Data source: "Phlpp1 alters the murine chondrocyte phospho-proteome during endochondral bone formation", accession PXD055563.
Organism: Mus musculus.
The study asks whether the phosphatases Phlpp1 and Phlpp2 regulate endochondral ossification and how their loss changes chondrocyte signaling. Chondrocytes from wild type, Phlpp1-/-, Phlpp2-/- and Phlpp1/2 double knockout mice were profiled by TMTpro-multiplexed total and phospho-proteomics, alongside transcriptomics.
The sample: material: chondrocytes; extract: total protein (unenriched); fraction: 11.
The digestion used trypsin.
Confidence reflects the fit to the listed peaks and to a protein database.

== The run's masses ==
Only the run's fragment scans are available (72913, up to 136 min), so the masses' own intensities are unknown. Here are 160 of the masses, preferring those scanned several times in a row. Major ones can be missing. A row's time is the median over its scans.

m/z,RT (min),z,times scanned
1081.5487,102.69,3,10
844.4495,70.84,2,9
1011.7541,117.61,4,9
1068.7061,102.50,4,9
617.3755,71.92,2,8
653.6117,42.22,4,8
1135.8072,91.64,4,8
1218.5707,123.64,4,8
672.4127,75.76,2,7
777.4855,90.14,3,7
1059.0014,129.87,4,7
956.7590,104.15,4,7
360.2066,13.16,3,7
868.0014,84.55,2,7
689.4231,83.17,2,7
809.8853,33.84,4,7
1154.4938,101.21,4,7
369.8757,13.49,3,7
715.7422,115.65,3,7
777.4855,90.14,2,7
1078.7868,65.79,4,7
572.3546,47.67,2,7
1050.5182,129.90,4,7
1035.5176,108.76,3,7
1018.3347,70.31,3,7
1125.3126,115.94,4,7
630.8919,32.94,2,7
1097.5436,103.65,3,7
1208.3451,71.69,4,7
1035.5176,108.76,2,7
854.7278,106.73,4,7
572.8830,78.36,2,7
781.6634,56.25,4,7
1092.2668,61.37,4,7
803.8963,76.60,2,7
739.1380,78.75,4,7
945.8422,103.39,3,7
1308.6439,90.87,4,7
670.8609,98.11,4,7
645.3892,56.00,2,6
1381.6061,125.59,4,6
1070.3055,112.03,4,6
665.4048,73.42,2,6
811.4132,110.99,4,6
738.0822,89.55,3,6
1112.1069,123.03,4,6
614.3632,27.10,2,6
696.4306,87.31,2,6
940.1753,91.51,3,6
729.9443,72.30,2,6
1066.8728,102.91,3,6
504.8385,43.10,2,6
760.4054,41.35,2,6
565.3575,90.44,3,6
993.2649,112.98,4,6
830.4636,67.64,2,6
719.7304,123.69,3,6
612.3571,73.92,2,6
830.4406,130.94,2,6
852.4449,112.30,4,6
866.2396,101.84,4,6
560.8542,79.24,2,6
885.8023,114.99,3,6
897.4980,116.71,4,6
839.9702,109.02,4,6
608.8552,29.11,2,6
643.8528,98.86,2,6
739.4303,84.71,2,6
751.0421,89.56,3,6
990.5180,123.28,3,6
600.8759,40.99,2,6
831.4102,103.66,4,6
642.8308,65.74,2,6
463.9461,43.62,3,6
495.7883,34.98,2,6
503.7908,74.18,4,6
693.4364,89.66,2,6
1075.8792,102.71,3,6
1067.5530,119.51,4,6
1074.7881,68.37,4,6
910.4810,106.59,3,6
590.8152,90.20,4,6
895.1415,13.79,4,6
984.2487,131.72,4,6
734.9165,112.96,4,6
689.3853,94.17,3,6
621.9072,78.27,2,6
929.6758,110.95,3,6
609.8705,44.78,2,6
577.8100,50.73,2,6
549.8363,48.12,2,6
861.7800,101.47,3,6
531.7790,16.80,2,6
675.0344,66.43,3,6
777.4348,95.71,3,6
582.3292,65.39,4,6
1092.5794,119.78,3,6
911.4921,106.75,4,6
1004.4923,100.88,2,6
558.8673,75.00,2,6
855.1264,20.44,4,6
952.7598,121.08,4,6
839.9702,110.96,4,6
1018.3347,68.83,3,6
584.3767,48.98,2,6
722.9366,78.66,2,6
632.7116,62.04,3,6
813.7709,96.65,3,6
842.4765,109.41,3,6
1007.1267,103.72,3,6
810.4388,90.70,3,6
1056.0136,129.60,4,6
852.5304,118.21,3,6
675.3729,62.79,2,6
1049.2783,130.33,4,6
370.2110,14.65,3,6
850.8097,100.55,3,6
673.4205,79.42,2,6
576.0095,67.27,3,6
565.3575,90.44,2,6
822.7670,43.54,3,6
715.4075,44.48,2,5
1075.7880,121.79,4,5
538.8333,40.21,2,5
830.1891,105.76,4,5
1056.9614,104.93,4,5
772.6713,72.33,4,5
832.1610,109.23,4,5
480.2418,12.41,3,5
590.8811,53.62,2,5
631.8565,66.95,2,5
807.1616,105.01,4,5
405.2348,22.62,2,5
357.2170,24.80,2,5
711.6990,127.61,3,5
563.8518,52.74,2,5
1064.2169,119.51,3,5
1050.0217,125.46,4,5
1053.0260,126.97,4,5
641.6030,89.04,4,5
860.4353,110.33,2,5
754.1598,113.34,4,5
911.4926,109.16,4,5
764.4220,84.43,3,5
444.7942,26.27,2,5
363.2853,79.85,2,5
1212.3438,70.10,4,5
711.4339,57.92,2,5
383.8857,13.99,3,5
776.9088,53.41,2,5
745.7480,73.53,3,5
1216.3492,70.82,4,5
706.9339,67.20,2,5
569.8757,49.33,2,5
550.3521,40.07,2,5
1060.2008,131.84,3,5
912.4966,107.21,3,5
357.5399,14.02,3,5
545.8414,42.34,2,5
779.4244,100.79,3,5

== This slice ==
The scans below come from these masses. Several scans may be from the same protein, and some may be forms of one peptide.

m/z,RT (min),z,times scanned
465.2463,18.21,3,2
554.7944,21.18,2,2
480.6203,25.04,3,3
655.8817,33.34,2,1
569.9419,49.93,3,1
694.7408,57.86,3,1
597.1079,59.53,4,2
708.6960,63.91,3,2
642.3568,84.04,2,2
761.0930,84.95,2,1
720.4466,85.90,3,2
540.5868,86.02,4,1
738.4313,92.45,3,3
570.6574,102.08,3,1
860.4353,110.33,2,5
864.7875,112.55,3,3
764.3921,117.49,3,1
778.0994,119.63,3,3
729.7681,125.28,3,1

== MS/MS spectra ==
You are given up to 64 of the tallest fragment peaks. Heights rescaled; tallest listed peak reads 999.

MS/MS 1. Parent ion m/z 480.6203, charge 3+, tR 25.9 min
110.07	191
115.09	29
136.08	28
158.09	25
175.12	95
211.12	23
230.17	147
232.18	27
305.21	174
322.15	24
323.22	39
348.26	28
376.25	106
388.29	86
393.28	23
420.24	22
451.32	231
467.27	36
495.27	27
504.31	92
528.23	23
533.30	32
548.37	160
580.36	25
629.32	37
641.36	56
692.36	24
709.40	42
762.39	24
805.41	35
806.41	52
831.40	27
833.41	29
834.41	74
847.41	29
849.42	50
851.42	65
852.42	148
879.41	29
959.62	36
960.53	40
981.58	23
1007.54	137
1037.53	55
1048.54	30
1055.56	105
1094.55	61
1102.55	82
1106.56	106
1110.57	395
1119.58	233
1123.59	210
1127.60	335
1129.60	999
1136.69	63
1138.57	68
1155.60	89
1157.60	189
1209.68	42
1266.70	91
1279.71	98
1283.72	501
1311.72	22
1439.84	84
Hits:
#1 (+304.21)-AQAREEK(+304.21), high
Source protein: Moesin (Msn, P26041) (or a close relative)
Peak labels:
110.07	191	unassigned
115.09	29	unassigned
136.08	28	unassigned
158.09	25	unassigned
175.12	95	unassigned
211.12	23	unassigned
230.17	147	unassigned
232.18	27	unassigned
305.21	174	tag ion
322.15	24	unassigned
323.22	39	unassigned
348.26	28	a1
376.25	106	b1
388.29	86	unassigned
393.28	23	unassigned
420.24	22	unassigned
451.32	231	y1
467.27	36	unassigned
495.27	27	b6^2+
504.31	92	b2
528.23	23	unassigned
533.30	32	unassigned
548.37	160	unassigned
580.36	25	y2
629.32	37	unassigned
641.36	56	unassigned
692.36	24	unassigned
709.40	42	y3
762.39	24	unassigned
805.41	35	unassigned
806.41	52	unassigned
831.40	27	unassigned
833.41	29	unassigned
834.41	74	unassigned
847.41	29	unassigned
849.42	50	unassigned
851.42	65	unassigned
852.42	148	unassigned
879.41	29	unassigned
959.62	36	unassigned
960.53	40	unassigned
981.58	23	unassigned
1007.54	137	unassigned
1037.53	55	unassigned
1048.54	30	unassigned
1055.56	105	unassigned
1094.55	61	unassigned
1102.55	82	unassigned
1106.56	106	unassigned
1110.57	395	unassigned
1119.58	233	unassigned
1123.59	210	unassigned
1127.60	335	unassigned
1129.60	999	unassigned
1136.69	63	unassigned
1138.57	68	unassigned
1155.60	89	unassigned
1157.60	189	unassigned
1209.68	42	unassigned
1266.70	91	unassigned
1279.71	98	unassigned
1283.72	501	unassigned
1311.72	22	unassigned
1439.84	84	p

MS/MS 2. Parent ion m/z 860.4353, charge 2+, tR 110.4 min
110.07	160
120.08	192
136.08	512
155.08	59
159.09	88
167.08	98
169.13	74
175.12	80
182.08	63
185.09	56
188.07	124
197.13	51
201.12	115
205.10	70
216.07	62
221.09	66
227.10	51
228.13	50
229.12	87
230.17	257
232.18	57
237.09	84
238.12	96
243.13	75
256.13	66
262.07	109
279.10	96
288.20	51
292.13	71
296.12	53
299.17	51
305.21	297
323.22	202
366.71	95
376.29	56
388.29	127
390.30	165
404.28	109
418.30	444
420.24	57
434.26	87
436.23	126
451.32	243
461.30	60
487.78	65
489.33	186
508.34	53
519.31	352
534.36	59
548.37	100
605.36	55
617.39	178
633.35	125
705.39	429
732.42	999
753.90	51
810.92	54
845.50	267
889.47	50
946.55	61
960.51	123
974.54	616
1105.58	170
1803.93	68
Hits:
#1 (+304.21)-IAQDLEMYGVNY, very high
Source protein: Moesin (Msn, P26041) (or a close relative)
Peak labels:
110.07	160	unassigned
120.08	192	unassigned
136.08	512	immonium Y
155.08	59	unassigned
159.09	88	unassigned
167.08	98	unassigned
169.13	74	unassigned
175.12	80	unassigned
182.08	63	y1
185.09	56	unassigned
188.07	124	unassigned
197.13	51	unassigned
201.12	115	int. DL-CO
205.10	70	unassigned
216.07	62	unassigned
221.09	66	int. YG
227.10	51	unassigned
228.13	50	unassigned
229.12	87	int. DL
230.17	257	unassigned
232.18	57	unassigned
237.09	84	unassigned
238.12	96	unassigned
243.13	75	int. LE
256.13	66	unassigned
262.07	109	unassigned
279.10	96	y2-NH3
288.20	51	unassigned
292.13	71	unassigned
296.12	53	y2
299.17	51	unassigned
305.21	297	tag ion
323.22	202	unassigned
366.71	95	unassigned
376.29	56	unassigned
388.29	127	unassigned
390.30	165	a1
404.28	109	unassigned
418.30	444	b1
420.24	57	unassigned
434.26	87	unassigned
436.23	126	unassigned
451.32	243	unassigned
461.30	60	unassigned
487.78	65	unassigned
489.33	186	b2
508.34	53	unassigned
519.31	352	unassigned
534.36	59	unassigned
548.37	100	unassigned
605.36	55	unassigned
617.39	178	b3
633.35	125	unassigned
705.39	429	unassigned
732.42	999	b4
753.90	51	unassigned
810.92	54	unassigned
845.50	267	b5
889.47	50	unassigned
946.55	61	a6
960.51	123	unassigned
974.54	616	b6
1105.58	170	b7
1803.93	68	unassigned

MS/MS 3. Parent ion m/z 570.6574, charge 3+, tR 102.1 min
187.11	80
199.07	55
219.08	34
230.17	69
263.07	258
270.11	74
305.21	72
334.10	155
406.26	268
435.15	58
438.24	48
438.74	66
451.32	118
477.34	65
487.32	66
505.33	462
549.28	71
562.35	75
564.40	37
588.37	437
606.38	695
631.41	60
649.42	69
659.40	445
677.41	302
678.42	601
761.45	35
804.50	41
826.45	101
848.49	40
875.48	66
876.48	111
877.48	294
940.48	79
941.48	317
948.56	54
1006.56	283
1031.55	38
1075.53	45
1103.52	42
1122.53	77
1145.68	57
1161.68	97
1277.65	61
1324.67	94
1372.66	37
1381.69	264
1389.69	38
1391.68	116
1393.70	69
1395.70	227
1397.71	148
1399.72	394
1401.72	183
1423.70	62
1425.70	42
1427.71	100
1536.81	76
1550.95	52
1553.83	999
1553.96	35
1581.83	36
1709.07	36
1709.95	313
Hits: unassigned

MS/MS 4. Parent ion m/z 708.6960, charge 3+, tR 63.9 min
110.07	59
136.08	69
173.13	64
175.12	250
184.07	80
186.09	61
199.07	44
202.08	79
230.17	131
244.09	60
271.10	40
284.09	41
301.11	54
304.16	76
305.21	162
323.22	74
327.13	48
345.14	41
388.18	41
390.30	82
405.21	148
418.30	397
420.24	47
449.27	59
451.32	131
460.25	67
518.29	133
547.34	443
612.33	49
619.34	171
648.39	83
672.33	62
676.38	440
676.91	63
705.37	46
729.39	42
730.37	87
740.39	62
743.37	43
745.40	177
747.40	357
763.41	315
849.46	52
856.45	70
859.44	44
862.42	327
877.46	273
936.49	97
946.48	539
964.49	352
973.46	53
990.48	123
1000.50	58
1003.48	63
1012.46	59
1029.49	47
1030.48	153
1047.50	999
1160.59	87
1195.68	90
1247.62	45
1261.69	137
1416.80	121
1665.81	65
Hits:
#1 (+304.21)-LEESNSIGQDQTLTER, very high
Source protein: SRSF protein kinase 1 (Srpk1, O70551)
Peak labels:
110.07	59	unassigned
136.08	69	unassigned
173.13	64	unassigned
175.12	250	y1
184.07	80	int. SN-H2O
186.09	61	int. GQ
199.07	44	unassigned
202.08	79	int. SN
230.17	131	unassigned
244.09	60	int. QD
271.10	40	unassigned
284.09	41	unassigned
301.11	54	int. GQD
304.16	76	y2
305.21	162	tag ion
323.22	74	unassigned
327.13	48	int. DQT-H2O
345.14	41	int. DQT
388.18	41	y3-NH3
390.30	82	a1
405.21	148	y3
418.30	397	b1
420.24	47	unassigned
449.27	59	unassigned
451.32	131	unassigned
460.25	67	unassigned
518.29	133	y4
547.34	443	b2
612.33	49	unassigned
619.34	171	y5
648.39	83	a3
672.33	62	y12-H2O^2+
676.38	440	b3
676.91	63	unassigned
705.37	46	unassigned
729.39	42	y6-H2O
730.37	87	y6-NH3
740.39	62	unassigned
743.37	43	unassigned
745.40	177	b4-H2O
747.40	357	y6
763.41	315	b4
849.46	52	a5
856.45	70	unassigned
859.44	44	b5-H2O
862.42	327	y7
877.46	273	b5
936.49	97	a6
946.48	539	b6-H2O
964.49	352	b6
973.46	53	y8-NH3
990.48	123	y8
1000.50	58	unassigned
1003.48	63	unassigned
1012.46	59	unassigned
1029.49	47	y9-H2O
1030.48	153	y9-NH3
1047.50	999	y9
1160.59	87	y10
1195.68	90	unassigned
1247.62	45	y11
1261.69	137	unassigned
1416.80	121	unassigned
1665.81	65	unassigned

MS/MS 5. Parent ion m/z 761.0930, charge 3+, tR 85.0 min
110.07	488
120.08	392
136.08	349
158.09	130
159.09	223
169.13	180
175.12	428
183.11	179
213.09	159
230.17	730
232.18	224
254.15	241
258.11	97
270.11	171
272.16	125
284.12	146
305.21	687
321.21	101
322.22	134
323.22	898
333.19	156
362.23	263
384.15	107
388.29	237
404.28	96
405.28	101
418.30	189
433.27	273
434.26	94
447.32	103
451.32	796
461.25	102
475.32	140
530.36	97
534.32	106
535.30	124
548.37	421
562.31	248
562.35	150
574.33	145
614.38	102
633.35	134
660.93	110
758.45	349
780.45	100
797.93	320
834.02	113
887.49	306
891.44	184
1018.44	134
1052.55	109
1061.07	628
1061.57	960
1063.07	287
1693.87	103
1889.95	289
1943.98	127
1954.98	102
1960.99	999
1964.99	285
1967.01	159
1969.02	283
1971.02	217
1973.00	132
Hits:
#1 (+304.21)-QEAEEAK(+304.21)EALLQASR, very high
Source protein: Moesin (Msn, P26041)
Peak labels:
110.07	488	unassigned
120.08	392	unassigned
136.08	349	unassigned
158.09	130	y1-NH3
159.09	223	unassigned
169.13	180	unassigned
175.12	428	y1
183.11	179	unassigned
213.09	159	unassigned
230.17	730	unassigned
232.18	224	unassigned
254.15	241	unassigned
258.11	97	unassigned
270.11	171	unassigned
272.16	125	unassigned
284.12	146	unassigned
305.21	687	tag ion
321.21	101	unassigned
322.22	134	unassigned
323.22	898	unassigned
333.19	156	y3
362.23	263	unassigned
384.15	107	unassigned
388.29	237	unassigned
404.28	96	unassigned
405.28	101	a1
418.30	189	unassigned
433.27	273	b1
434.26	94	unassigned
447.32	103	unassigned
451.32	796	unassigned
461.25	102	y4
475.32	140	unassigned
530.36	97	unassigned
534.32	106	a2
535.30	124	unassigned
548.37	421	unassigned
562.31	248	b2
562.35	150	unassigned
574.33	145	y5
614.38	102	unassigned
633.35	134	b3
660.93	110	unassigned
758.45	349	y7
780.45	100	unassigned
797.93	320	b9^2+
834.02	113	unassigned
887.49	306	y8
891.44	184	b5
1018.44	134	unassigned
1052.55	109	unassigned
1061.07	628	unassigned
1061.57	960	unassigned
1063.07	287	unassigned
1693.87	103	unassigned
1889.95	289	unassigned
1943.98	127	unassigned
1954.98	102	unassigned
1960.99	999	unassigned
1964.99	285	unassigned
1967.01	159	unassigned
1969.02	283	unassigned
1971.02	217	unassigned
1973.00	132	unassigned

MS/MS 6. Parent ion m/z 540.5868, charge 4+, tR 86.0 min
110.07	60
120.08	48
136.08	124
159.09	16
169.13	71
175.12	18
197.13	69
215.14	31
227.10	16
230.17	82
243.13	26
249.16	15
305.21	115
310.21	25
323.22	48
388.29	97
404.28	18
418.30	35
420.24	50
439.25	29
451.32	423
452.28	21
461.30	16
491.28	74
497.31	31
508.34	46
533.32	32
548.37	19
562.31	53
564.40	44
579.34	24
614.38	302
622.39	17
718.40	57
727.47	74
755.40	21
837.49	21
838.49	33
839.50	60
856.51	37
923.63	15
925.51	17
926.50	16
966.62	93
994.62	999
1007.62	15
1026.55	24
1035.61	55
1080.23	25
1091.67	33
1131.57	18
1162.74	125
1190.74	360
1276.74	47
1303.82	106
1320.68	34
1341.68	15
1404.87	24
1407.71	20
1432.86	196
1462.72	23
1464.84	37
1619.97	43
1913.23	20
Hits:
#1 (+304.21)-DAAK(+304.21)PVIELYK(+304.21), very high
Source protein: Adenylate kinase 4, mitochondrial (Ak4, Q9WUR9)
Peak labels:
110.07	60	unassigned
120.08	48	unassigned
136.08	124	immonium Y
159.09	16	unassigned
169.13	71	int. PV-CO
175.12	18	unassigned
197.13	69	int. PV
215.14	31	int. IE-CO
227.10	16	unassigned
230.17	82	unassigned
243.13	26	int. IE
249.16	15	unassigned
305.21	115	tag ion
310.21	25	int. PVI
323.22	48	unassigned
388.29	97	unassigned
404.28	18	unassigned
418.30	35	unassigned
420.24	50	b1
439.25	29	int. PVIE
451.32	423	y1
452.28	21	unassigned
461.30	16	unassigned
491.28	74	b2
497.31	31	unassigned
508.34	46	unassigned
533.32	32	unassigned
548.37	19	unassigned
562.31	53	b3
564.40	44	unassigned
579.34	24	unassigned
614.38	302	y2
622.39	17	unassigned
718.40	57	unassigned
727.47	74	y3
755.40	21	unassigned
837.49	21	unassigned
838.49	33	y4-H2O
839.50	60	unassigned
856.51	37	y4
923.63	15	unassigned
925.51	17	unassigned
926.50	16	unassigned
966.62	93	a4
994.62	999	b4
1007.62	15	unassigned
1026.55	24	unassigned
1035.61	55	unassigned
1080.23	25	unassigned
1091.67	33	b5
1131.57	18	unassigned
1162.74	125	a6
1190.74	360	b6
1276.74	47	unassigned
1303.82	106	b7
1320.68	34	unassigned
1341.68	15	unassigned
1404.87	24	a8
1407.71	20	unassigned
1432.86	196	b8
1462.72	23	unassigned
1464.84	37	unassigned
1619.97	43	unassigned
1913.23	20	unassigned

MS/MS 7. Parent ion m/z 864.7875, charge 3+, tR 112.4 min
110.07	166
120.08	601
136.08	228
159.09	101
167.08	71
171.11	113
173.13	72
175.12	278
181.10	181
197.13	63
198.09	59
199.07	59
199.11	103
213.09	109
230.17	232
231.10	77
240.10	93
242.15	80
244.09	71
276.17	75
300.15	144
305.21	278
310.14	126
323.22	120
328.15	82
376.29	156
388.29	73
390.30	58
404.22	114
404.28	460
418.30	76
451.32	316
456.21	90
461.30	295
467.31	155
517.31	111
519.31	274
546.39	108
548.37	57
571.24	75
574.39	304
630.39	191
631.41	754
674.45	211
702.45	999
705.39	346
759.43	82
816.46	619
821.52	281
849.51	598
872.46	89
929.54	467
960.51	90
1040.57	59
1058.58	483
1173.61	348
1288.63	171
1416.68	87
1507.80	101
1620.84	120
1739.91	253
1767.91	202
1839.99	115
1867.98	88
Hits:
#1 (+304.21)-VGIGAFPTEQDN(+0.98)EIGELLQTR, very high
Source protein: Adenylosuccinate synthetase isozyme 2 (Adss2, P46664)
Peak labels:
110.07	166	unassigned
120.08	601	immonium F
136.08	228	unassigned
159.09	101	unassigned
167.08	71	unassigned
171.11	113	int. GI
173.13	72	unassigned
175.12	278	y1
181.10	181	int. PT-H2O
197.13	63	unassigned
198.09	59	unassigned
199.07	59	unassigned
199.11	103	int. PT
213.09	109	int. TE-H2O
230.17	232	unassigned
231.10	77	int. TE
240.10	93	unassigned
242.15	80	int. LQ
244.09	71	int. QD
276.17	75	y2
300.15	144	int. EIG
305.21	278	tag ion
310.14	126	int. PTE-H2O
323.22	120	unassigned
328.15	82	int. PTE
376.29	156	a1
388.29	73	unassigned
390.30	58	unassigned
404.22	114	y3
404.28	460	b1
418.30	76	unassigned
451.32	316	unassigned
456.21	90	int. PTEQ
461.30	295	b2
467.31	155	unassigned
517.31	111	y4
519.31	274	unassigned
546.39	108	a3
548.37	57	unassigned
571.24	75	int. PTEQD
574.39	304	b3
630.39	191	y5
631.41	754	b4
674.45	211	a5
702.45	999	b5
705.39	346	unassigned
759.43	82	y6
816.46	619	y7
821.52	281	a6
849.51	598	b6
872.46	89	unassigned
929.54	467	y8
960.51	90	unassigned
1040.57	59	y9-H2O
1058.58	483	y9
1173.61	348	y10
1288.63	171	y11
1416.68	87	y12
1507.80	101	unassigned
1620.84	120	unassigned
1739.91	253	unassigned
1767.91	202	unassigned
1839.99	115	unassigned
1867.98	88	unassigned

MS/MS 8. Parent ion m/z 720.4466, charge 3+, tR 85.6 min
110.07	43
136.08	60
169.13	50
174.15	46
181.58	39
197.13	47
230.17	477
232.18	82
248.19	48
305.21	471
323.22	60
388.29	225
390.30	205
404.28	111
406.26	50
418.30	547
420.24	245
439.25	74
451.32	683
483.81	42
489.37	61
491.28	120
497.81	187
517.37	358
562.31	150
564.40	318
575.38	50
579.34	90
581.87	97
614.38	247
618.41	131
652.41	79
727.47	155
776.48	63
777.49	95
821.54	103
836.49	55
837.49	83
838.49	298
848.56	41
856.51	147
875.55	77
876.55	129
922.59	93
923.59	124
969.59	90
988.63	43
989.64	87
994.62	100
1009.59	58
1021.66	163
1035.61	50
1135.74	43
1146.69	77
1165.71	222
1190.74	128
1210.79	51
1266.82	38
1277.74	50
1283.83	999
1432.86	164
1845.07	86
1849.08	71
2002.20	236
The same neutral mass as scan 6, in a different charge state and at about the same time. Shared peaks include scan 6's b3, b4, b6, b8, y1, y2, y3 and y4.
Hits:
#1 (+304.21)-DAAK(+304.21)PVIELYK(+304.21), very high
Source protein: Adenylate kinase 4, mitochondrial (Ak4, Q9WUR9)
Peak labels:
110.07	43	unassigned
136.08	60	immonium Y
169.13	50	unassigned
174.15	46	unassigned
181.58	39	unassigned
197.13	47	unassigned
230.17	477	unassigned
232.18	82	unassigned
248.19	48	unassigned
305.21	471	tag ion
323.22	60	unassigned
388.29	225	unassigned
390.30	205	unassigned
404.28	111	unassigned
406.26	50	unassigned
418.30	547	unassigned
420.24	245	b1
439.25	74	int. PVIE
451.32	683	y1
483.81	42	unassigned
489.37	61	unassigned
491.28	120	b2
497.81	187	b4^2+
517.37	358	unassigned
562.31	150	b3
564.40	318	unassigned
575.38	50	int. AAK(+304.21)
579.34	90	unassigned
581.87	97	unassigned
614.38	247	y2
618.41	131	unassigned
652.41	79	b7^2+
727.47	155	y3
776.48	63	unassigned
777.49	95	unassigned
821.54	103	unassigned
836.49	55	unassigned
837.49	83	unassigned
838.49	298	y4-H2O
848.56	41	unassigned
856.51	147	y4
875.55	77	unassigned
876.55	129	unassigned
922.59	93	unassigned
923.59	124	unassigned
969.59	90	y5
988.63	43	unassigned
989.64	87	unassigned
994.62	100	b4
1009.59	58	unassigned
1021.66	163	unassigned
1035.61	50	unassigned
1135.74	43	unassigned
1146.69	77	unassigned
1165.71	222	y7
1190.74	128	b6
1210.79	51	unassigned
1266.82	38	unassigned
1277.74	50	unassigned
1283.83	999	unassigned
1432.86	164	b8
1845.07	86	unassigned
1849.08	71	unassigned
2002.20	236	unassigned

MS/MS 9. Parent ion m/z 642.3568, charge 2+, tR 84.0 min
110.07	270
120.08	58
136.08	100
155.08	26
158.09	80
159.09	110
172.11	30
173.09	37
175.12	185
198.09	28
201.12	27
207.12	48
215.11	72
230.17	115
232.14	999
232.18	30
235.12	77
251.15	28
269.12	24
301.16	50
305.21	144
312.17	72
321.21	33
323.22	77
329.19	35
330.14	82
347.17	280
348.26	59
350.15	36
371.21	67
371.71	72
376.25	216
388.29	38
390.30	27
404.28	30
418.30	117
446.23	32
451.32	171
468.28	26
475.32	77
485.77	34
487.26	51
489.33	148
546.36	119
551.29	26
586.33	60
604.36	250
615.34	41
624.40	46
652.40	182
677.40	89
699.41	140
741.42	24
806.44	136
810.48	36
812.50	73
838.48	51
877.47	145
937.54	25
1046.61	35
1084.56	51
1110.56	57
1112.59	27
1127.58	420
Hits:
#1 (+304.21)-ALYWVN(+0.98)GR, very high
Source protein: Apolipoprotein B-100 (Apob, E9Q414)
Peak labels:
110.07	270	unassigned
120.08	58	unassigned
136.08	100	immonium Y
155.08	26	unassigned
158.09	80	y1-NH3
159.09	110	immonium W
172.11	30	unassigned
173.09	37	unassigned
175.12	185	y1
198.09	28	unassigned
201.12	27	unassigned
207.12	48	unassigned
215.11	72	y2-NH3
230.17	115	unassigned
232.14	999	y2
232.18	30	unassigned
235.12	77	unassigned
251.15	28	unassigned
269.12	24	unassigned
301.16	50	unassigned
305.21	144	tag ion
312.17	72	unassigned
321.21	33	unassigned
323.22	77	unassigned
329.19	35	unassigned
330.14	82	y3-NH3
347.17	280	y3
348.26	59	a1
350.15	36	int. YW
371.21	67	unassigned
371.71	72	unassigned
376.25	216	b1
388.29	38	unassigned
390.30	27	unassigned
404.28	30	unassigned
418.30	117	unassigned
446.23	32	y4
451.32	171	unassigned
468.28	26	unassigned
475.32	77	unassigned
485.77	34	unassigned
487.26	51	unassigned
489.33	148	b2
546.36	119	unassigned
551.29	26	unassigned
586.33	60	unassigned
604.36	250	unassigned
615.34	41	unassigned
624.40	46	a3
652.40	182	b3
677.40	89	unassigned
699.41	140	unassigned
741.42	24	unassigned
806.44	136	unassigned
810.48	36	a4
812.50	73	unassigned
838.48	51	b4
877.47	145	unassigned
937.54	25	b5
1046.61	35	unassigned
1084.56	51	unassigned
1110.56	57	unassigned
1112.59	27	unassigned
1127.58	420	unassigned

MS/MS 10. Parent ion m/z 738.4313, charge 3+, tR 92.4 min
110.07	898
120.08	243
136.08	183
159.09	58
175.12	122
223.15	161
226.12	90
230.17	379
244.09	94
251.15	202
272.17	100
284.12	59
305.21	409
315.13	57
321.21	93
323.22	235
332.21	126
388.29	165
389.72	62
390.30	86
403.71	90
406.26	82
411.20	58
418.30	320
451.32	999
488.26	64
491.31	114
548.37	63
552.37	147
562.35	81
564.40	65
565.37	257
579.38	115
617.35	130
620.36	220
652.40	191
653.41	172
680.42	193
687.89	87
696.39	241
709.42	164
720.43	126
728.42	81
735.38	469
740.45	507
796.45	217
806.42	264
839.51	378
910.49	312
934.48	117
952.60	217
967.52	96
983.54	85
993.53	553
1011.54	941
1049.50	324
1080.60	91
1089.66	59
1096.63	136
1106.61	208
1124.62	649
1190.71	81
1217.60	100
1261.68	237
Hits:
#1 (+304.21)-LFSGSNTLHLVSTTK(+304.21), very high
Source protein: Apolipoprotein B-100 (Apob, E9Q414)
Peak labels:
110.07	898	immonium H
120.08	243	immonium F
136.08	183	unassigned
159.09	58	unassigned
175.12	122	unassigned
223.15	161	int. LH-CO
226.12	90	unassigned
230.17	379	unassigned
244.09	94	unassigned
251.15	202	int. LH
272.17	100	unassigned
284.12	59	unassigned
305.21	409	tag ion
315.13	57	unassigned
321.21	93	unassigned
323.22	235	unassigned
332.21	126	unassigned
388.29	165	unassigned
389.72	62	unassigned
390.30	86	a1
403.71	90	unassigned
406.26	82	unassigned
411.20	58	unassigned
418.30	320	b1
451.32	999	y1
488.26	64	unassigned
491.31	114	unassigned
548.37	63	unassigned
552.37	147	y2
562.35	81	unassigned
564.40	65	unassigned
565.37	257	b2
579.38	115	unassigned
617.35	130	unassigned
620.36	220	unassigned
652.40	191	b3
653.41	172	y3
680.42	193	unassigned
687.89	87	b10^2+
696.39	241	unassigned
709.42	164	b4
720.43	126	unassigned
728.42	81	unassigned
735.38	469	unassigned
740.45	507	y4
796.45	217	b5
806.42	264	unassigned
839.51	378	y5
910.49	312	b6
934.48	117	unassigned
952.60	217	y6
967.52	96	unassigned
983.54	85	a7
993.53	553	b7-H2O
1011.54	941	b7
1049.50	324	unassigned
1080.60	91	unassigned
1089.66	59	y7
1096.63	136	a8
1106.61	208	b8-H2O
1124.62	649	b8
1190.71	81	unassigned
1217.60	100	unassigned
1261.68	237	b9

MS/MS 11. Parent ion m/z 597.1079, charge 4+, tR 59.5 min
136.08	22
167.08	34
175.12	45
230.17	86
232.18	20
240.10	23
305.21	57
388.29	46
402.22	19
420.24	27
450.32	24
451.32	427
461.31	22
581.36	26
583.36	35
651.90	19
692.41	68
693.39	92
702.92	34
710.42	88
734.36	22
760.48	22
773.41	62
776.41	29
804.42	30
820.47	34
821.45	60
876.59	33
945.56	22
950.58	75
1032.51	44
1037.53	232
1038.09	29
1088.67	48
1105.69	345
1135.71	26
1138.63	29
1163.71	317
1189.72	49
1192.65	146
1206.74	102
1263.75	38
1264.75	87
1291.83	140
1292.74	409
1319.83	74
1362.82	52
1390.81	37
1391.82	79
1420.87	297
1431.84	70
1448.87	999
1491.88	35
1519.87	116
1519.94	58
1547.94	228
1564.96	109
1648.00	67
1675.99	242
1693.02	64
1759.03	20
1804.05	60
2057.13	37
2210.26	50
Hits:
#1 (+304.21)-RK(+304.21)PDTIEVQQMK(+304.21), very high
Source protein: Moesin (Msn, P26041) (or a close relative)
Peak labels:
136.08	22	unassigned
167.08	34	unassigned
175.12	45	unassigned
230.17	86	unassigned
232.18	20	unassigned
240.10	23	unassigned
305.21	57	tag ion
388.29	46	unassigned
402.22	19	unassigned
420.24	27	unassigned
450.32	24	unassigned
451.32	427	y1
461.31	22	b1
581.36	26	unassigned
583.36	35	unassigned
651.90	19	b6-NH3^2+
692.41	68	y3-H2O
693.39	92	y3-NH3
702.92	34	unassigned
710.42	88	y3
734.36	22	unassigned
760.48	22	unassigned
773.41	62	unassigned
776.41	29	unassigned
804.42	30	unassigned
820.47	34	y4-H2O
821.45	60	y4-NH3
876.59	33	b2-NH3
945.56	22	unassigned
950.58	75	unassigned
1032.51	44	unassigned
1037.53	232	unassigned
1038.09	29	unassigned
1088.67	48	b4-NH3
1105.69	345	b4
1135.71	26	unassigned
1138.63	29	unassigned
1163.71	317	unassigned
1189.72	49	b5-NH3
1192.65	146	unassigned
1206.74	102	b5
1263.75	38	unassigned
1264.75	87	unassigned
1291.83	140	a6
1292.74	409	unassigned
1319.83	74	b6
1362.82	52	unassigned
1390.81	37	unassigned
1391.82	79	unassigned
1420.87	297	a7
1431.84	70	b7-NH3
1448.87	999	b7
1491.88	35	unassigned
1519.87	116	unassigned
1519.94	58	a8
1547.94	228	b8
1564.96	109	unassigned
1648.00	67	a9
1675.99	242	b9
1693.02	64	unassigned
1759.03	20	unassigned
1804.05	60	b10
2057.13	37	unassigned
2210.26	50	unassigned

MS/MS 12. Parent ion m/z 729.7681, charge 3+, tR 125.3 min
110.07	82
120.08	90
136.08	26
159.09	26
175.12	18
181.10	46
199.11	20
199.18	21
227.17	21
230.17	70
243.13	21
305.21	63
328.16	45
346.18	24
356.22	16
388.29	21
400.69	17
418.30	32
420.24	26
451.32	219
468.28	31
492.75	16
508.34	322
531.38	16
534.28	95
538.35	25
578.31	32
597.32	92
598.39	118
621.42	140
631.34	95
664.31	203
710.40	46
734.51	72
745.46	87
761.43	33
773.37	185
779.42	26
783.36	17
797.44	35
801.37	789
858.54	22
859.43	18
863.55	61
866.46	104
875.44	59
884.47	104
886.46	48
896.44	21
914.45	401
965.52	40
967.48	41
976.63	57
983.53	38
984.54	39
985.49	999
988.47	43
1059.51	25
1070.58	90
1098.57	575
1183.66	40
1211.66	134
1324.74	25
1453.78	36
Hits:
#1 (+304.21)-DEDHIALIIELLGK(+304.21), very high
Source protein: SRSF protein kinase 1 (Srpk1, O70551)
Peak labels:
110.07	82	immonium H
120.08	90	unassigned
136.08	26	unassigned
159.09	26	unassigned
175.12	18	unassigned
181.10	46	unassigned
199.11	20	unassigned
199.18	21	int. LI-CO
227.17	21	int. LI
230.17	70	unassigned
243.13	21	int. IE
305.21	63	tag ion
328.16	45	unassigned
346.18	24	unassigned
356.22	16	int. IIE
388.29	21	unassigned
400.69	17	unassigned
418.30	32	unassigned
420.24	26	b1
451.32	219	y1
468.28	31	unassigned
492.75	16	unassigned
508.34	322	y2
531.38	16	unassigned
534.28	95	unassigned
538.35	25	unassigned
578.31	32	unassigned
597.32	92	unassigned
598.39	118	unassigned
621.42	140	y3
631.34	95	unassigned
664.31	203	b3
710.40	46	unassigned
734.51	72	y4
745.46	87	unassigned
761.43	33	unassigned
773.37	185	a4
779.42	26	unassigned
783.36	17	b4-H2O
797.44	35	unassigned
801.37	789	b4
858.54	22	unassigned
859.43	18	unassigned
863.55	61	y5
866.46	104	unassigned
875.44	59	unassigned
884.47	104	unassigned
886.46	48	a5
896.44	21	b5-H2O
914.45	401	b5
965.52	40	unassigned
967.48	41	b6-H2O
976.63	57	y6
983.53	38	unassigned
984.54	39	unassigned
985.49	999	b6
988.47	43	unassigned
1059.51	25	unassigned
1070.58	90	a7
1098.57	575	b7
1183.66	40	a8
1211.66	134	b8
1324.74	25	b9
1453.78	36	b10
Apparently also in the isolation window: (+304.21)-YEISSVPTFLFFK(+304.21) (3+), giving 597.32 b2, 598.39 y2, 710.40 b3, 745.46 y3, 797.44 b4, 858.54 y4, 884.47 b5, 983.53 b6

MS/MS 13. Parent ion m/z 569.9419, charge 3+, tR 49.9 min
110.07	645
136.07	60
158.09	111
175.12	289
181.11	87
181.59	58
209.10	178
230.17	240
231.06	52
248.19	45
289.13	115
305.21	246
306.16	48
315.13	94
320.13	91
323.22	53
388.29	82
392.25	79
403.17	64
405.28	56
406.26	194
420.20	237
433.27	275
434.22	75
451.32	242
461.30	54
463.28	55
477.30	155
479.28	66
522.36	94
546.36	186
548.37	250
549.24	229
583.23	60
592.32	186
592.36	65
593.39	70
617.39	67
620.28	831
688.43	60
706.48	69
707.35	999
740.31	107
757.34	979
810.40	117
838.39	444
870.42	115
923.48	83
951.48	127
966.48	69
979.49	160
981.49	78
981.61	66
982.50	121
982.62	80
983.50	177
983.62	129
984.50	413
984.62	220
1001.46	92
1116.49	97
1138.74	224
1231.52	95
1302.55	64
Hits:
#1 (+304.21)-TAN(+0.98)DMIHAENMR, very high
Source protein: Moesin (Msn, P26041)
Peak labels:
110.07	645	immonium H
136.07	60	unassigned
158.09	111	y1-NH3
175.12	289	y1
181.11	87	int. HA-CO
181.59	58	unassigned
209.10	178	int. HA
230.17	240	unassigned
231.06	52	int. N(+0.98)D
248.19	45	unassigned
289.13	115	y2-NH3
305.21	246	tag ion
306.16	48	y2
315.13	94	int. AEN
320.13	91	unassigned
323.22	53	unassigned
388.29	82	unassigned
392.25	79	unassigned
403.17	64	y3-NH3
405.28	56	unassigned
406.26	194	b1
420.20	237	y3
433.27	275	unassigned
434.22	75	unassigned
451.32	242	unassigned
461.30	54	unassigned
463.28	55	unassigned
477.30	155	b2
479.28	66	unassigned
522.36	94	unassigned
546.36	186	unassigned
548.37	250	unassigned
549.24	229	y4
583.23	60	unassigned
592.32	186	b3
592.36	65	unassigned
593.39	70	unassigned
617.39	67	unassigned
620.28	831	y5
688.43	60	unassigned
706.48	69	unassigned
707.35	999	b4
740.31	107	y6-NH3
757.34	979	y6
810.40	117	a5
838.39	444	b5
870.42	115	y7
923.48	83	a6
951.48	127	b6
966.48	69	unassigned
979.49	160	unassigned
981.49	78	unassigned
981.61	66	unassigned
982.50	121	unassigned
982.62	80	unassigned
983.50	177	unassigned
983.62	129	unassigned
984.50	413	unassigned
984.62	220	unassigned
1001.46	92	y8
1116.49	97	y9
1138.74	224	unassigned
1231.52	95	y10
1302.55	64	y11

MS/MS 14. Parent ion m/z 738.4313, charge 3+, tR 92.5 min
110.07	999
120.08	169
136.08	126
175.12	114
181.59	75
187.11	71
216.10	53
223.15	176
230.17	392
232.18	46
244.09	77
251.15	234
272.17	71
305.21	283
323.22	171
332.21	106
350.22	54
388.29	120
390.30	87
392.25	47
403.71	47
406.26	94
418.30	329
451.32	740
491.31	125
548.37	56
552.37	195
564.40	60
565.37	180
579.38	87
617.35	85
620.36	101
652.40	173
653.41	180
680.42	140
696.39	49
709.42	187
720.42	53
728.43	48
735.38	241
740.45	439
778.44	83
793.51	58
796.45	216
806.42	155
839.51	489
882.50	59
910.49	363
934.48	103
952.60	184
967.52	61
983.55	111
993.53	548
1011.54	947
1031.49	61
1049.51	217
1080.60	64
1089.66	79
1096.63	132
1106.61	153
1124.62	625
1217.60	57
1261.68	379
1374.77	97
The same precursor as scan 10 and at about the same time. The peaks in common include that scan's b9, y1, y2, y3, y4, y5, y6 and y7.
Hits:
#1 (+304.21)-LFSGSNTLHLVSTTK(+304.21), very high
Source protein: Apolipoprotein B-100 (Apob, E9Q414)
Peak labels:
110.07	999	immonium H
120.08	169	immonium F
136.08	126	unassigned
175.12	114	unassigned
181.59	75	unassigned
187.11	71	int. VS
216.10	53	int. NT
223.15	176	int. LH-CO
230.17	392	unassigned
232.18	46	unassigned
244.09	77	unassigned
251.15	234	int. LH
272.17	71	unassigned
305.21	283	tag ion
323.22	171	unassigned
332.21	106	unassigned
350.22	54	int. HLV
388.29	120	unassigned
390.30	87	a1
392.25	47	unassigned
403.71	47	unassigned
406.26	94	unassigned
418.30	329	b1
451.32	740	y1
491.31	125	unassigned
548.37	56	unassigned
552.37	195	y2
564.40	60	unassigned
565.37	180	b2
579.38	87	unassigned
617.35	85	unassigned
620.36	101	unassigned
652.40	173	b3
653.41	180	y3
680.42	140	unassigned
696.39	49	unassigned
709.42	187	b4
720.42	53	unassigned
728.43	48	unassigned
735.38	241	unassigned
740.45	439	y4
778.44	83	b5-H2O
793.51	58	unassigned
796.45	216	b5
806.42	155	unassigned
839.51	489	y5
882.50	59	a6
910.49	363	b6
934.48	103	unassigned
952.60	184	y6
967.52	61	unassigned
983.55	111	a7
993.53	548	b7-H2O
1011.54	947	b7
1031.49	61	unassigned
1049.51	217	unassigned
1080.60	64	unassigned
1089.66	79	y7
1096.63	132	a8
1106.61	153	b8-H2O
1124.62	625	b8
1217.60	57	unassigned
1261.68	379	b9
1374.77	97	b10

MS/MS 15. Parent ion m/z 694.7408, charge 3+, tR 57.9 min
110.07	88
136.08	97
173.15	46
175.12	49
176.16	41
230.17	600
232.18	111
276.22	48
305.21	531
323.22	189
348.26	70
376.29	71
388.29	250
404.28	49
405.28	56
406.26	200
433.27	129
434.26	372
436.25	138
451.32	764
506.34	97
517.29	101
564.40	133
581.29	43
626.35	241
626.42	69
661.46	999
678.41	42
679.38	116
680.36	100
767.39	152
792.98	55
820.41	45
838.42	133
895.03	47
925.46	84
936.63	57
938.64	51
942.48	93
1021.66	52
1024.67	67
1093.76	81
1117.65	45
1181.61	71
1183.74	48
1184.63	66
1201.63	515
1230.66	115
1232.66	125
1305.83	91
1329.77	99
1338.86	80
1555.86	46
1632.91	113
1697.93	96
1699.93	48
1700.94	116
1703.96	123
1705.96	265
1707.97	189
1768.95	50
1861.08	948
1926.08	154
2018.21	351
Hits:
#1 (+304.21)-EM(+15.99)YSASK(+304.21)PLK(+304.21), very high
Source protein: Adenosylhomocysteinase (Ahcy, P50247)
Peak labels:
110.07	88	unassigned
136.08	97	immonium Y
173.15	46	unassigned
175.12	49	unassigned
176.16	41	unassigned
230.17	600	unassigned
232.18	111	unassigned
276.22	48	unassigned
305.21	531	tag ion
323.22	189	unassigned
348.26	70	unassigned
376.29	71	unassigned
388.29	250	unassigned
404.28	49	unassigned
405.28	56	unassigned
406.26	200	a1
433.27	129	unassigned
434.26	372	b1
436.25	138	unassigned
451.32	764	y1
506.34	97	unassigned
517.29	101	b2-CH4SO
564.40	133	y2
581.29	43	b2
626.35	241	unassigned
626.42	69	y6^2+
661.46	999	y3
678.41	42	int. SASK(+304.21)
679.38	116	unassigned
680.36	100	b3-CH4SO
767.39	152	b4-CH4SO
792.98	55	unassigned
820.41	45	unassigned
838.42	133	b5-CH4SO
895.03	47	unassigned
925.46	84	b6-CH4SO
936.63	57	unassigned
938.64	51	unassigned
942.48	93	unassigned
1021.66	52	unassigned
1024.67	67	unassigned
1093.76	81	y4
1117.65	45	unassigned
1181.61	71	unassigned
1183.74	48	unassigned
1184.63	66	unassigned
1201.63	515	unassigned
1230.66	115	unassigned
1232.66	125	unassigned
1305.83	91	unassigned
1329.77	99	unassigned
1338.86	80	y7
1555.86	46	unassigned
1632.91	113	unassigned
1697.93	96	unassigned
1699.93	48	unassigned
1700.94	116	unassigned
1703.96	123	unassigned
1705.96	265	unassigned
1707.97	189	unassigned
1768.95	50	unassigned
1861.08	948	unassigned
1926.08	154	unassigned
2018.21	351	unassigned

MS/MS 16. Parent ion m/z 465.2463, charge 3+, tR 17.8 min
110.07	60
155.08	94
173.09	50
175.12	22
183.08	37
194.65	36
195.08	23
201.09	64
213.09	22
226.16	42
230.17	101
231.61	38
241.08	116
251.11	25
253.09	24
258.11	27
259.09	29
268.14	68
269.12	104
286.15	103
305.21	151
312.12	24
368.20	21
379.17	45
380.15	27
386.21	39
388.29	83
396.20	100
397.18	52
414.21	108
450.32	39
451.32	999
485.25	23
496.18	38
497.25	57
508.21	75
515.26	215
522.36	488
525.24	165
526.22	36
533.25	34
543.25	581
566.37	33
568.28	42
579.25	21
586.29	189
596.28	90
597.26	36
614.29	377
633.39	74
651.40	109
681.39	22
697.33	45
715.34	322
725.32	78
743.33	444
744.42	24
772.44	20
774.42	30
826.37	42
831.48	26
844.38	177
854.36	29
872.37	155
Hits:
#1 ERQEAEEAK(+304.21), very high
Source protein: Moesin (Msn, P26041)
Peak labels:
110.07	60	unassigned
155.08	94	unassigned
173.09	50	int. EA-CO
175.12	22	unassigned
183.08	37	int. EA-H2O
194.65	36	unassigned
195.08	23	unassigned
201.09	64	int. EA
213.09	22	unassigned
226.16	42	y1^2+
230.17	101	unassigned
231.61	38	unassigned
241.08	116	int. EE-H2O
251.11	25	unassigned
253.09	24	unassigned
258.11	27	int. QE
259.09	29	int. EE
268.14	68	b2-H2O
269.12	104	b2-NH3
286.15	103	b2
305.21	151	tag ion
312.12	24	unassigned
368.20	21	unassigned
379.17	45	unassigned
380.15	27	unassigned
386.21	39	a3
388.29	83	unassigned
396.20	100	b3-H2O
397.18	52	b3-NH3
414.21	108	b3
450.32	39	unassigned
451.32	999	y1
485.25	23	int. RQEA
496.18	38	unassigned
497.25	57	unassigned
508.21	75	unassigned
515.26	215	a4
522.36	488	y2
525.24	165	b4-H2O
526.22	36	b4-NH3
533.25	34	unassigned
543.25	581	b4
566.37	33	unassigned
568.28	42	unassigned
579.25	21	unassigned
586.29	189	a5
596.28	90	b5-H2O
597.26	36	b5-NH3
614.29	377	b5
633.39	74	y3-H2O
651.40	109	y3
681.39	22	unassigned
697.33	45	unassigned
715.34	322	a6
725.32	78	b6-H2O
743.33	444	b6
744.42	24	unassigned
772.44	20	unassigned
774.42	30	unassigned
826.37	42	unassigned
831.48	26	unassigned
844.38	177	a7
854.36	29	b7-H2O
872.37	155	b7

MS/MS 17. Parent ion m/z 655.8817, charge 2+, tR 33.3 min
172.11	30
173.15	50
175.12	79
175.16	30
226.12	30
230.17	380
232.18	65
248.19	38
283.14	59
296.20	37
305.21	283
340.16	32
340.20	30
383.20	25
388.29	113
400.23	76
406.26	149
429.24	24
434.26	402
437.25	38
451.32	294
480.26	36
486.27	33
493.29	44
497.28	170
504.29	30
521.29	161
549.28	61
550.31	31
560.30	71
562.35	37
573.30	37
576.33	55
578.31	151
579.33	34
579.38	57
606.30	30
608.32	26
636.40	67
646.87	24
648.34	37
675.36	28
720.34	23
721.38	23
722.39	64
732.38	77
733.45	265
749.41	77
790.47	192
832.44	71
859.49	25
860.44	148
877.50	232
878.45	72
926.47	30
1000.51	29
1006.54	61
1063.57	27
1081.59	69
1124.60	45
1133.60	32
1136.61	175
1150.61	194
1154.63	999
Hits:
#1 (+304.21)-ESGPGQK(+304.21), very high
Source protein: SRSF protein kinase 1 (Srpk1, O70551)
Peak labels:
172.11	30	unassigned
173.15	50	unassigned
175.12	79	unassigned
175.16	30	unassigned
226.12	30	unassigned
230.17	380	unassigned
232.18	65	unassigned
248.19	38	unassigned
283.14	59	int. PGQ
296.20	37	unassigned
305.21	283	tag ion
340.16	32	int. GPGQ
340.20	30	unassigned
383.20	25	unassigned
388.29	113	unassigned
400.23	76	unassigned
406.26	149	a1
429.24	24	unassigned
434.26	402	b1
437.25	38	unassigned
451.32	294	y1
480.26	36	unassigned
486.27	33	unassigned
493.29	44	a2
497.28	170	unassigned
504.29	30	unassigned
521.29	161	b2
549.28	61	unassigned
550.31	31	a3
560.30	71	b3-H2O
562.35	37	y2-NH3
573.30	37	unassigned
576.33	55	unassigned
578.31	151	b3
579.33	34	unassigned
579.38	57	y2
606.30	30	unassigned
608.32	26	unassigned
636.40	67	y3
646.87	24	p-H2O^2+
648.34	37	unassigned
675.36	28	b4
720.34	23	unassigned
721.38	23	unassigned
722.39	64	unassigned
732.38	77	b5
733.45	265	y4
749.41	77	unassigned
790.47	192	y5
832.44	71	a6
859.49	25	y6-H2O
860.44	148	b6
877.50	232	y6
878.45	72	unassigned
926.47	30	unassigned
1000.51	29	unassigned
1006.54	61	unassigned
1063.57	27	unassigned
1081.59	69	unassigned
1124.60	45	unassigned
1133.60	32	unassigned
1136.61	175	unassigned
1150.61	194	unassigned
1154.63	999	unassigned

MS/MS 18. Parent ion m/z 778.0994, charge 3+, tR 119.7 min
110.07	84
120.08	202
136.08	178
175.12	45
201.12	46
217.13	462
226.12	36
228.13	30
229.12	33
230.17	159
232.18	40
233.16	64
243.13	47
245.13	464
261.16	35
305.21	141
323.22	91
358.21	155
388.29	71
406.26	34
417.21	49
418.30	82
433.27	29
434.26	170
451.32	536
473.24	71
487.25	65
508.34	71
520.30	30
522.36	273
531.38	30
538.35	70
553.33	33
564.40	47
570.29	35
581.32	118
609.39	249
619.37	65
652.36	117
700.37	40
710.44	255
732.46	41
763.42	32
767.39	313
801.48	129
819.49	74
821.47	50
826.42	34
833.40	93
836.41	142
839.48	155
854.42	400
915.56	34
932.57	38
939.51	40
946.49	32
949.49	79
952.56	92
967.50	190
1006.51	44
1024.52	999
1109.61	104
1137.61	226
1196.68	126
Hits:
#1 (+304.21)-QSVLSIIMNMNEQSK(+304.21) selected as M+2, moderate
Source protein: Phosphatidylinositol-3,5-bisphosphate 3-phosphatase MTMR6 (Mtmr6, Q8VE11), if the peptide is right
Peak labels:
110.07	84	unassigned
120.08	202	unassigned
136.08	178	unassigned
175.12	45	unassigned
201.12	46	unassigned
217.13	462	unassigned
226.12	36	unassigned
228.13	30	unassigned
229.12	33	unassigned
230.17	159	unassigned
232.18	40	unassigned
233.16	64	unassigned
243.13	47	unassigned
245.13	464	unassigned
261.16	35	unassigned
305.21	141	tag ion
323.22	91	unassigned
358.21	155	unassigned
388.29	71	unassigned
406.26	34	unassigned
417.21	49	unassigned
418.30	82	unassigned
433.27	29	b1
434.26	170	unassigned
451.32	536	y1
473.24	71	unassigned
487.25	65	unassigned
508.34	71	unassigned
520.30	30	b2
522.36	273	unassigned
531.38	30	unassigned
538.35	70	y2
553.33	33	unassigned
564.40	47	unassigned
570.29	35	unassigned
581.32	118	unassigned
609.39	249	unassigned
619.37	65	b3
652.36	117	unassigned
700.37	40	unassigned
710.44	255	unassigned
732.46	41	b4
763.42	32	unassigned
767.39	313	unassigned
801.48	129	b5-H2O
819.49	74	b5
821.47	50	unassigned
826.42	34	unassigned
833.40	93	unassigned
836.41	142	unassigned
839.48	155	unassigned
854.42	400	unassigned
915.56	34	unassigned
932.57	38	b6
939.51	40	unassigned
946.49	32	unassigned
949.49	79	unassigned
952.56	92	unassigned
967.50	190	unassigned
1006.51	44	unassigned
1024.52	999	unassigned
1109.61	104	unassigned
1137.61	226	unassigned
1196.68	126	unassigned

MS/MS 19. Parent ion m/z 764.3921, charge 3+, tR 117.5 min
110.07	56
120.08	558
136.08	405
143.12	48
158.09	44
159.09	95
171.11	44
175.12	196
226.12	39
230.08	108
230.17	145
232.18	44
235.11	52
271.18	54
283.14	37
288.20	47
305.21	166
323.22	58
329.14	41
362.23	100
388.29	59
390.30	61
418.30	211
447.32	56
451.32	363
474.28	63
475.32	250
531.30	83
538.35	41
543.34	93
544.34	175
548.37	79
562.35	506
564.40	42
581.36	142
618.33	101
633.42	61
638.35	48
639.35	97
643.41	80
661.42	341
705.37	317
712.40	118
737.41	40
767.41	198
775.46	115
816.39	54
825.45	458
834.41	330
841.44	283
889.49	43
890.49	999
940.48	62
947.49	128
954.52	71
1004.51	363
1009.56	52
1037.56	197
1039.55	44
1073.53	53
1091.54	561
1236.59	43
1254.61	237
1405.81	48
Hits:
#1 (+304.21)-GLSVNDFYSGLESSGWLR, very high
Source protein: Phosphatidylinositol-3,5-bisphosphate 3-phosphatase MTMR6 (Mtmr6, Q8VE11)
Peak labels:
110.07	56	unassigned
120.08	558	immonium F
136.08	405	immonium Y
143.12	48	int. GL-CO
158.09	44	y1-NH3
159.09	95	immonium W
171.11	44	int. GL
175.12	196	y1
226.12	39	unassigned
230.08	108	int. ND
230.17	145	unassigned
232.18	44	unassigned
235.11	52	unassigned
271.18	54	y2-NH3
283.14	37	unassigned
288.20	47	y2
305.21	166	tag ion
323.22	58	unassigned
329.14	41	int. VND
362.23	100	b1
388.29	59	unassigned
390.30	61	unassigned
418.30	211	unassigned
447.32	56	a2
451.32	363	unassigned
474.28	63	y3
475.32	250	b2
531.30	83	y4
538.35	41	unassigned
543.34	93	unassigned
544.34	175	b3-H2O
548.37	79	unassigned
562.35	506	b3
564.40	42	unassigned
581.36	142	unassigned
618.33	101	y5
633.42	61	a4
638.35	48	unassigned
639.35	97	unassigned
643.41	80	b4-H2O
661.42	341	b4
705.37	317	y6
712.40	118	unassigned
737.41	40	unassigned
767.41	198	unassigned
775.46	115	b5
816.39	54	y7-H2O
825.45	458	unassigned
834.41	330	y7
841.44	283	unassigned
889.49	43	unassigned
890.49	999	b6
940.48	62	unassigned
947.49	128	y8
954.52	71	unassigned
1004.51	363	y9
1009.56	52	a7
1037.56	197	b7
1039.55	44	unassigned
1073.53	53	y10-H2O
1091.54	561	y10
1236.59	43	y11-H2O
1254.61	237	y11
1405.81	48	unassigned

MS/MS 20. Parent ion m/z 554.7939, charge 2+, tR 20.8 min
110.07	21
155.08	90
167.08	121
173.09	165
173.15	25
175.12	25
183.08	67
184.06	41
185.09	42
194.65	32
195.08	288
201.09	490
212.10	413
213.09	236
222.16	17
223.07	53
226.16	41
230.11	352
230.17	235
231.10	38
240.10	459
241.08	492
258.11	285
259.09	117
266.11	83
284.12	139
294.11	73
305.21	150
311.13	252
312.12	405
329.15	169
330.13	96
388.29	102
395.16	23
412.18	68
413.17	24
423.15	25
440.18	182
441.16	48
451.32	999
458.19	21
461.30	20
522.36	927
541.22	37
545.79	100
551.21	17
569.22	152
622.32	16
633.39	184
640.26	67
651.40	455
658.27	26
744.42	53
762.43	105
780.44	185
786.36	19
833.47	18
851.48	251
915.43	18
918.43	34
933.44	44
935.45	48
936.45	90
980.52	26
Compared with scan 16, the neutral mass is about 285.14 Da lighter. Recurring here: scan 16's y1, y2 and y3. Shifted by that mass: scan 16's b4 to 258.11 (b2 here), b5 to 329.15 (b3 here), b6 to 458.19 (b4 here).
Hits:
#1 QEAEEAK(+304.21), very high
Source protein: Moesin (Msn, P26041)
Peak labels:
110.07	21	unassigned
155.08	90	unassigned
167.08	121	unassigned
173.09	165	int. EA-CO
173.15	25	unassigned
175.12	25	unassigned
183.08	67	int. EA-H2O
184.06	41	unassigned
185.09	42	unassigned
194.65	32	unassigned
195.08	288	unassigned
201.09	490	int. EA
212.10	413	unassigned
213.09	236	unassigned
222.16	17	unassigned
223.07	53	unassigned
226.16	41	unassigned
230.11	352	a2
230.17	235	unassigned
231.10	38	int. EE-CO
240.10	459	b2-H2O
241.08	492	b2-NH3
258.11	285	b2
259.09	117	int. EE
266.11	83	unassigned
284.12	139	unassigned
294.11	73	unassigned
305.21	150	tag ion
311.13	252	b3-H2O
312.12	405	b3-NH3
329.15	169	b3
330.13	96	int. EAE
388.29	102	unassigned
395.16	23	unassigned
412.18	68	unassigned
413.17	24	unassigned
423.15	25	unassigned
440.18	182	b4-H2O
441.16	48	b4-NH3
451.32	999	y1
458.19	21	b4
461.30	20	unassigned
522.36	927	y2
541.22	37	unassigned
545.79	100	p-H2O^2+
551.21	17	unassigned
569.22	152	b5-H2O
622.32	16	unassigned
633.39	184	y3-H2O
640.26	67	b6-H2O
651.40	455	y3
658.27	26	b6
744.42	53	unassigned
762.43	105	y4-H2O
780.44	185	y4
786.36	19	unassigned
833.47	18	y5-H2O
851.48	251	y5
915.43	18	unassigned
918.43	34	unassigned
933.44	44	unassigned
935.45	48	unassigned
936.45	90	unassigned
980.52	26	y6

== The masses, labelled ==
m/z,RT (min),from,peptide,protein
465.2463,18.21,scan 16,ERQEAEEAK(+304.21),Msn
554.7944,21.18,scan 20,QEAEEAK(+304.21),Msn
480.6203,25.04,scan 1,(+304.21)-AQAREEK(+304.21),Msn (or a close relative)
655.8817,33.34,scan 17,(+304.21)-ESGPGQK(+304.21),Srpk1
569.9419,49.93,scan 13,(+304.21)-TAN(+0.98)DMIHAENMR,Msn
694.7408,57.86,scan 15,(+304.21)-EM(+15.99)YSASK(+304.21)PLK(+304.21),Ahcy
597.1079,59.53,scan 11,(+304.21)-RK(+304.21)PDTIEVQQMK(+304.21),Msn (or a close relative)
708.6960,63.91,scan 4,(+304.21)-LEESNSIGQDQTLTER,Srpk1
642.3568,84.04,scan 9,(+304.21)-ALYWVN(+0.98)GR,Apob
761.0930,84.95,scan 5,(+304.21)-QEAEEAK(+304.21)EALLQASR,Msn
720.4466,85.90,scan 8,(+304.21)-DAAK(+304.21)PVIELYK(+304.21),Ak4
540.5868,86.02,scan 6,(+304.21)-DAAK(+304.21)PVIELYK(+304.21),Ak4
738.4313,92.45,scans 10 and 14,(+304.21)-LFSGSNTLHLVSTTK(+304.21),Apob
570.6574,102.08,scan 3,not assigned,-
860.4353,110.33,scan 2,(+304.21)-IAQDLEMYGVNY,Msn (or a close relative)
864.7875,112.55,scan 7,(+304.21)-VGIGAFPTEQDN(+0.98)EIGELLQTR,Adss2
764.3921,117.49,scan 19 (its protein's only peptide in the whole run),(+304.21)-GLSVNDFYSGLESSGWLR,Mtmr6 (rests on one peptide)
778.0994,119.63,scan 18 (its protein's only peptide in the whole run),(+304.21)-QSVLSIIMNMNEQSK(+304.21) selected as M+2 (uncertain),"Mtmr6, if the peptide is right (rests on one peptide)"
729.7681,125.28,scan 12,(+304.21)-DEDHIALIIELLGK(+304.21),Srpk1

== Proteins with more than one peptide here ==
- Scans 1, 2, 5, 11, 13, 16 and 20: 7 peptides of Moesin (Msn, P26041). These scans cover residues 194-205, 295-313, 392-408 and 539-550 of its 577 residues. 3 of the peptides could also come from a close relative.
- Scans 4, 12 and 17: 3 peptides of SRSF protein kinase 1 (Srpk1, O70551). These scans cover residues 295-301, 330-345 and 555-568 of its 648 residues.
- Scans 9, 10 and 14: 2 peptides of Apolipoprotein B-100 (Apob, E9Q414). These scans cover residues 718-725 and 935-949 of its 4505 residues.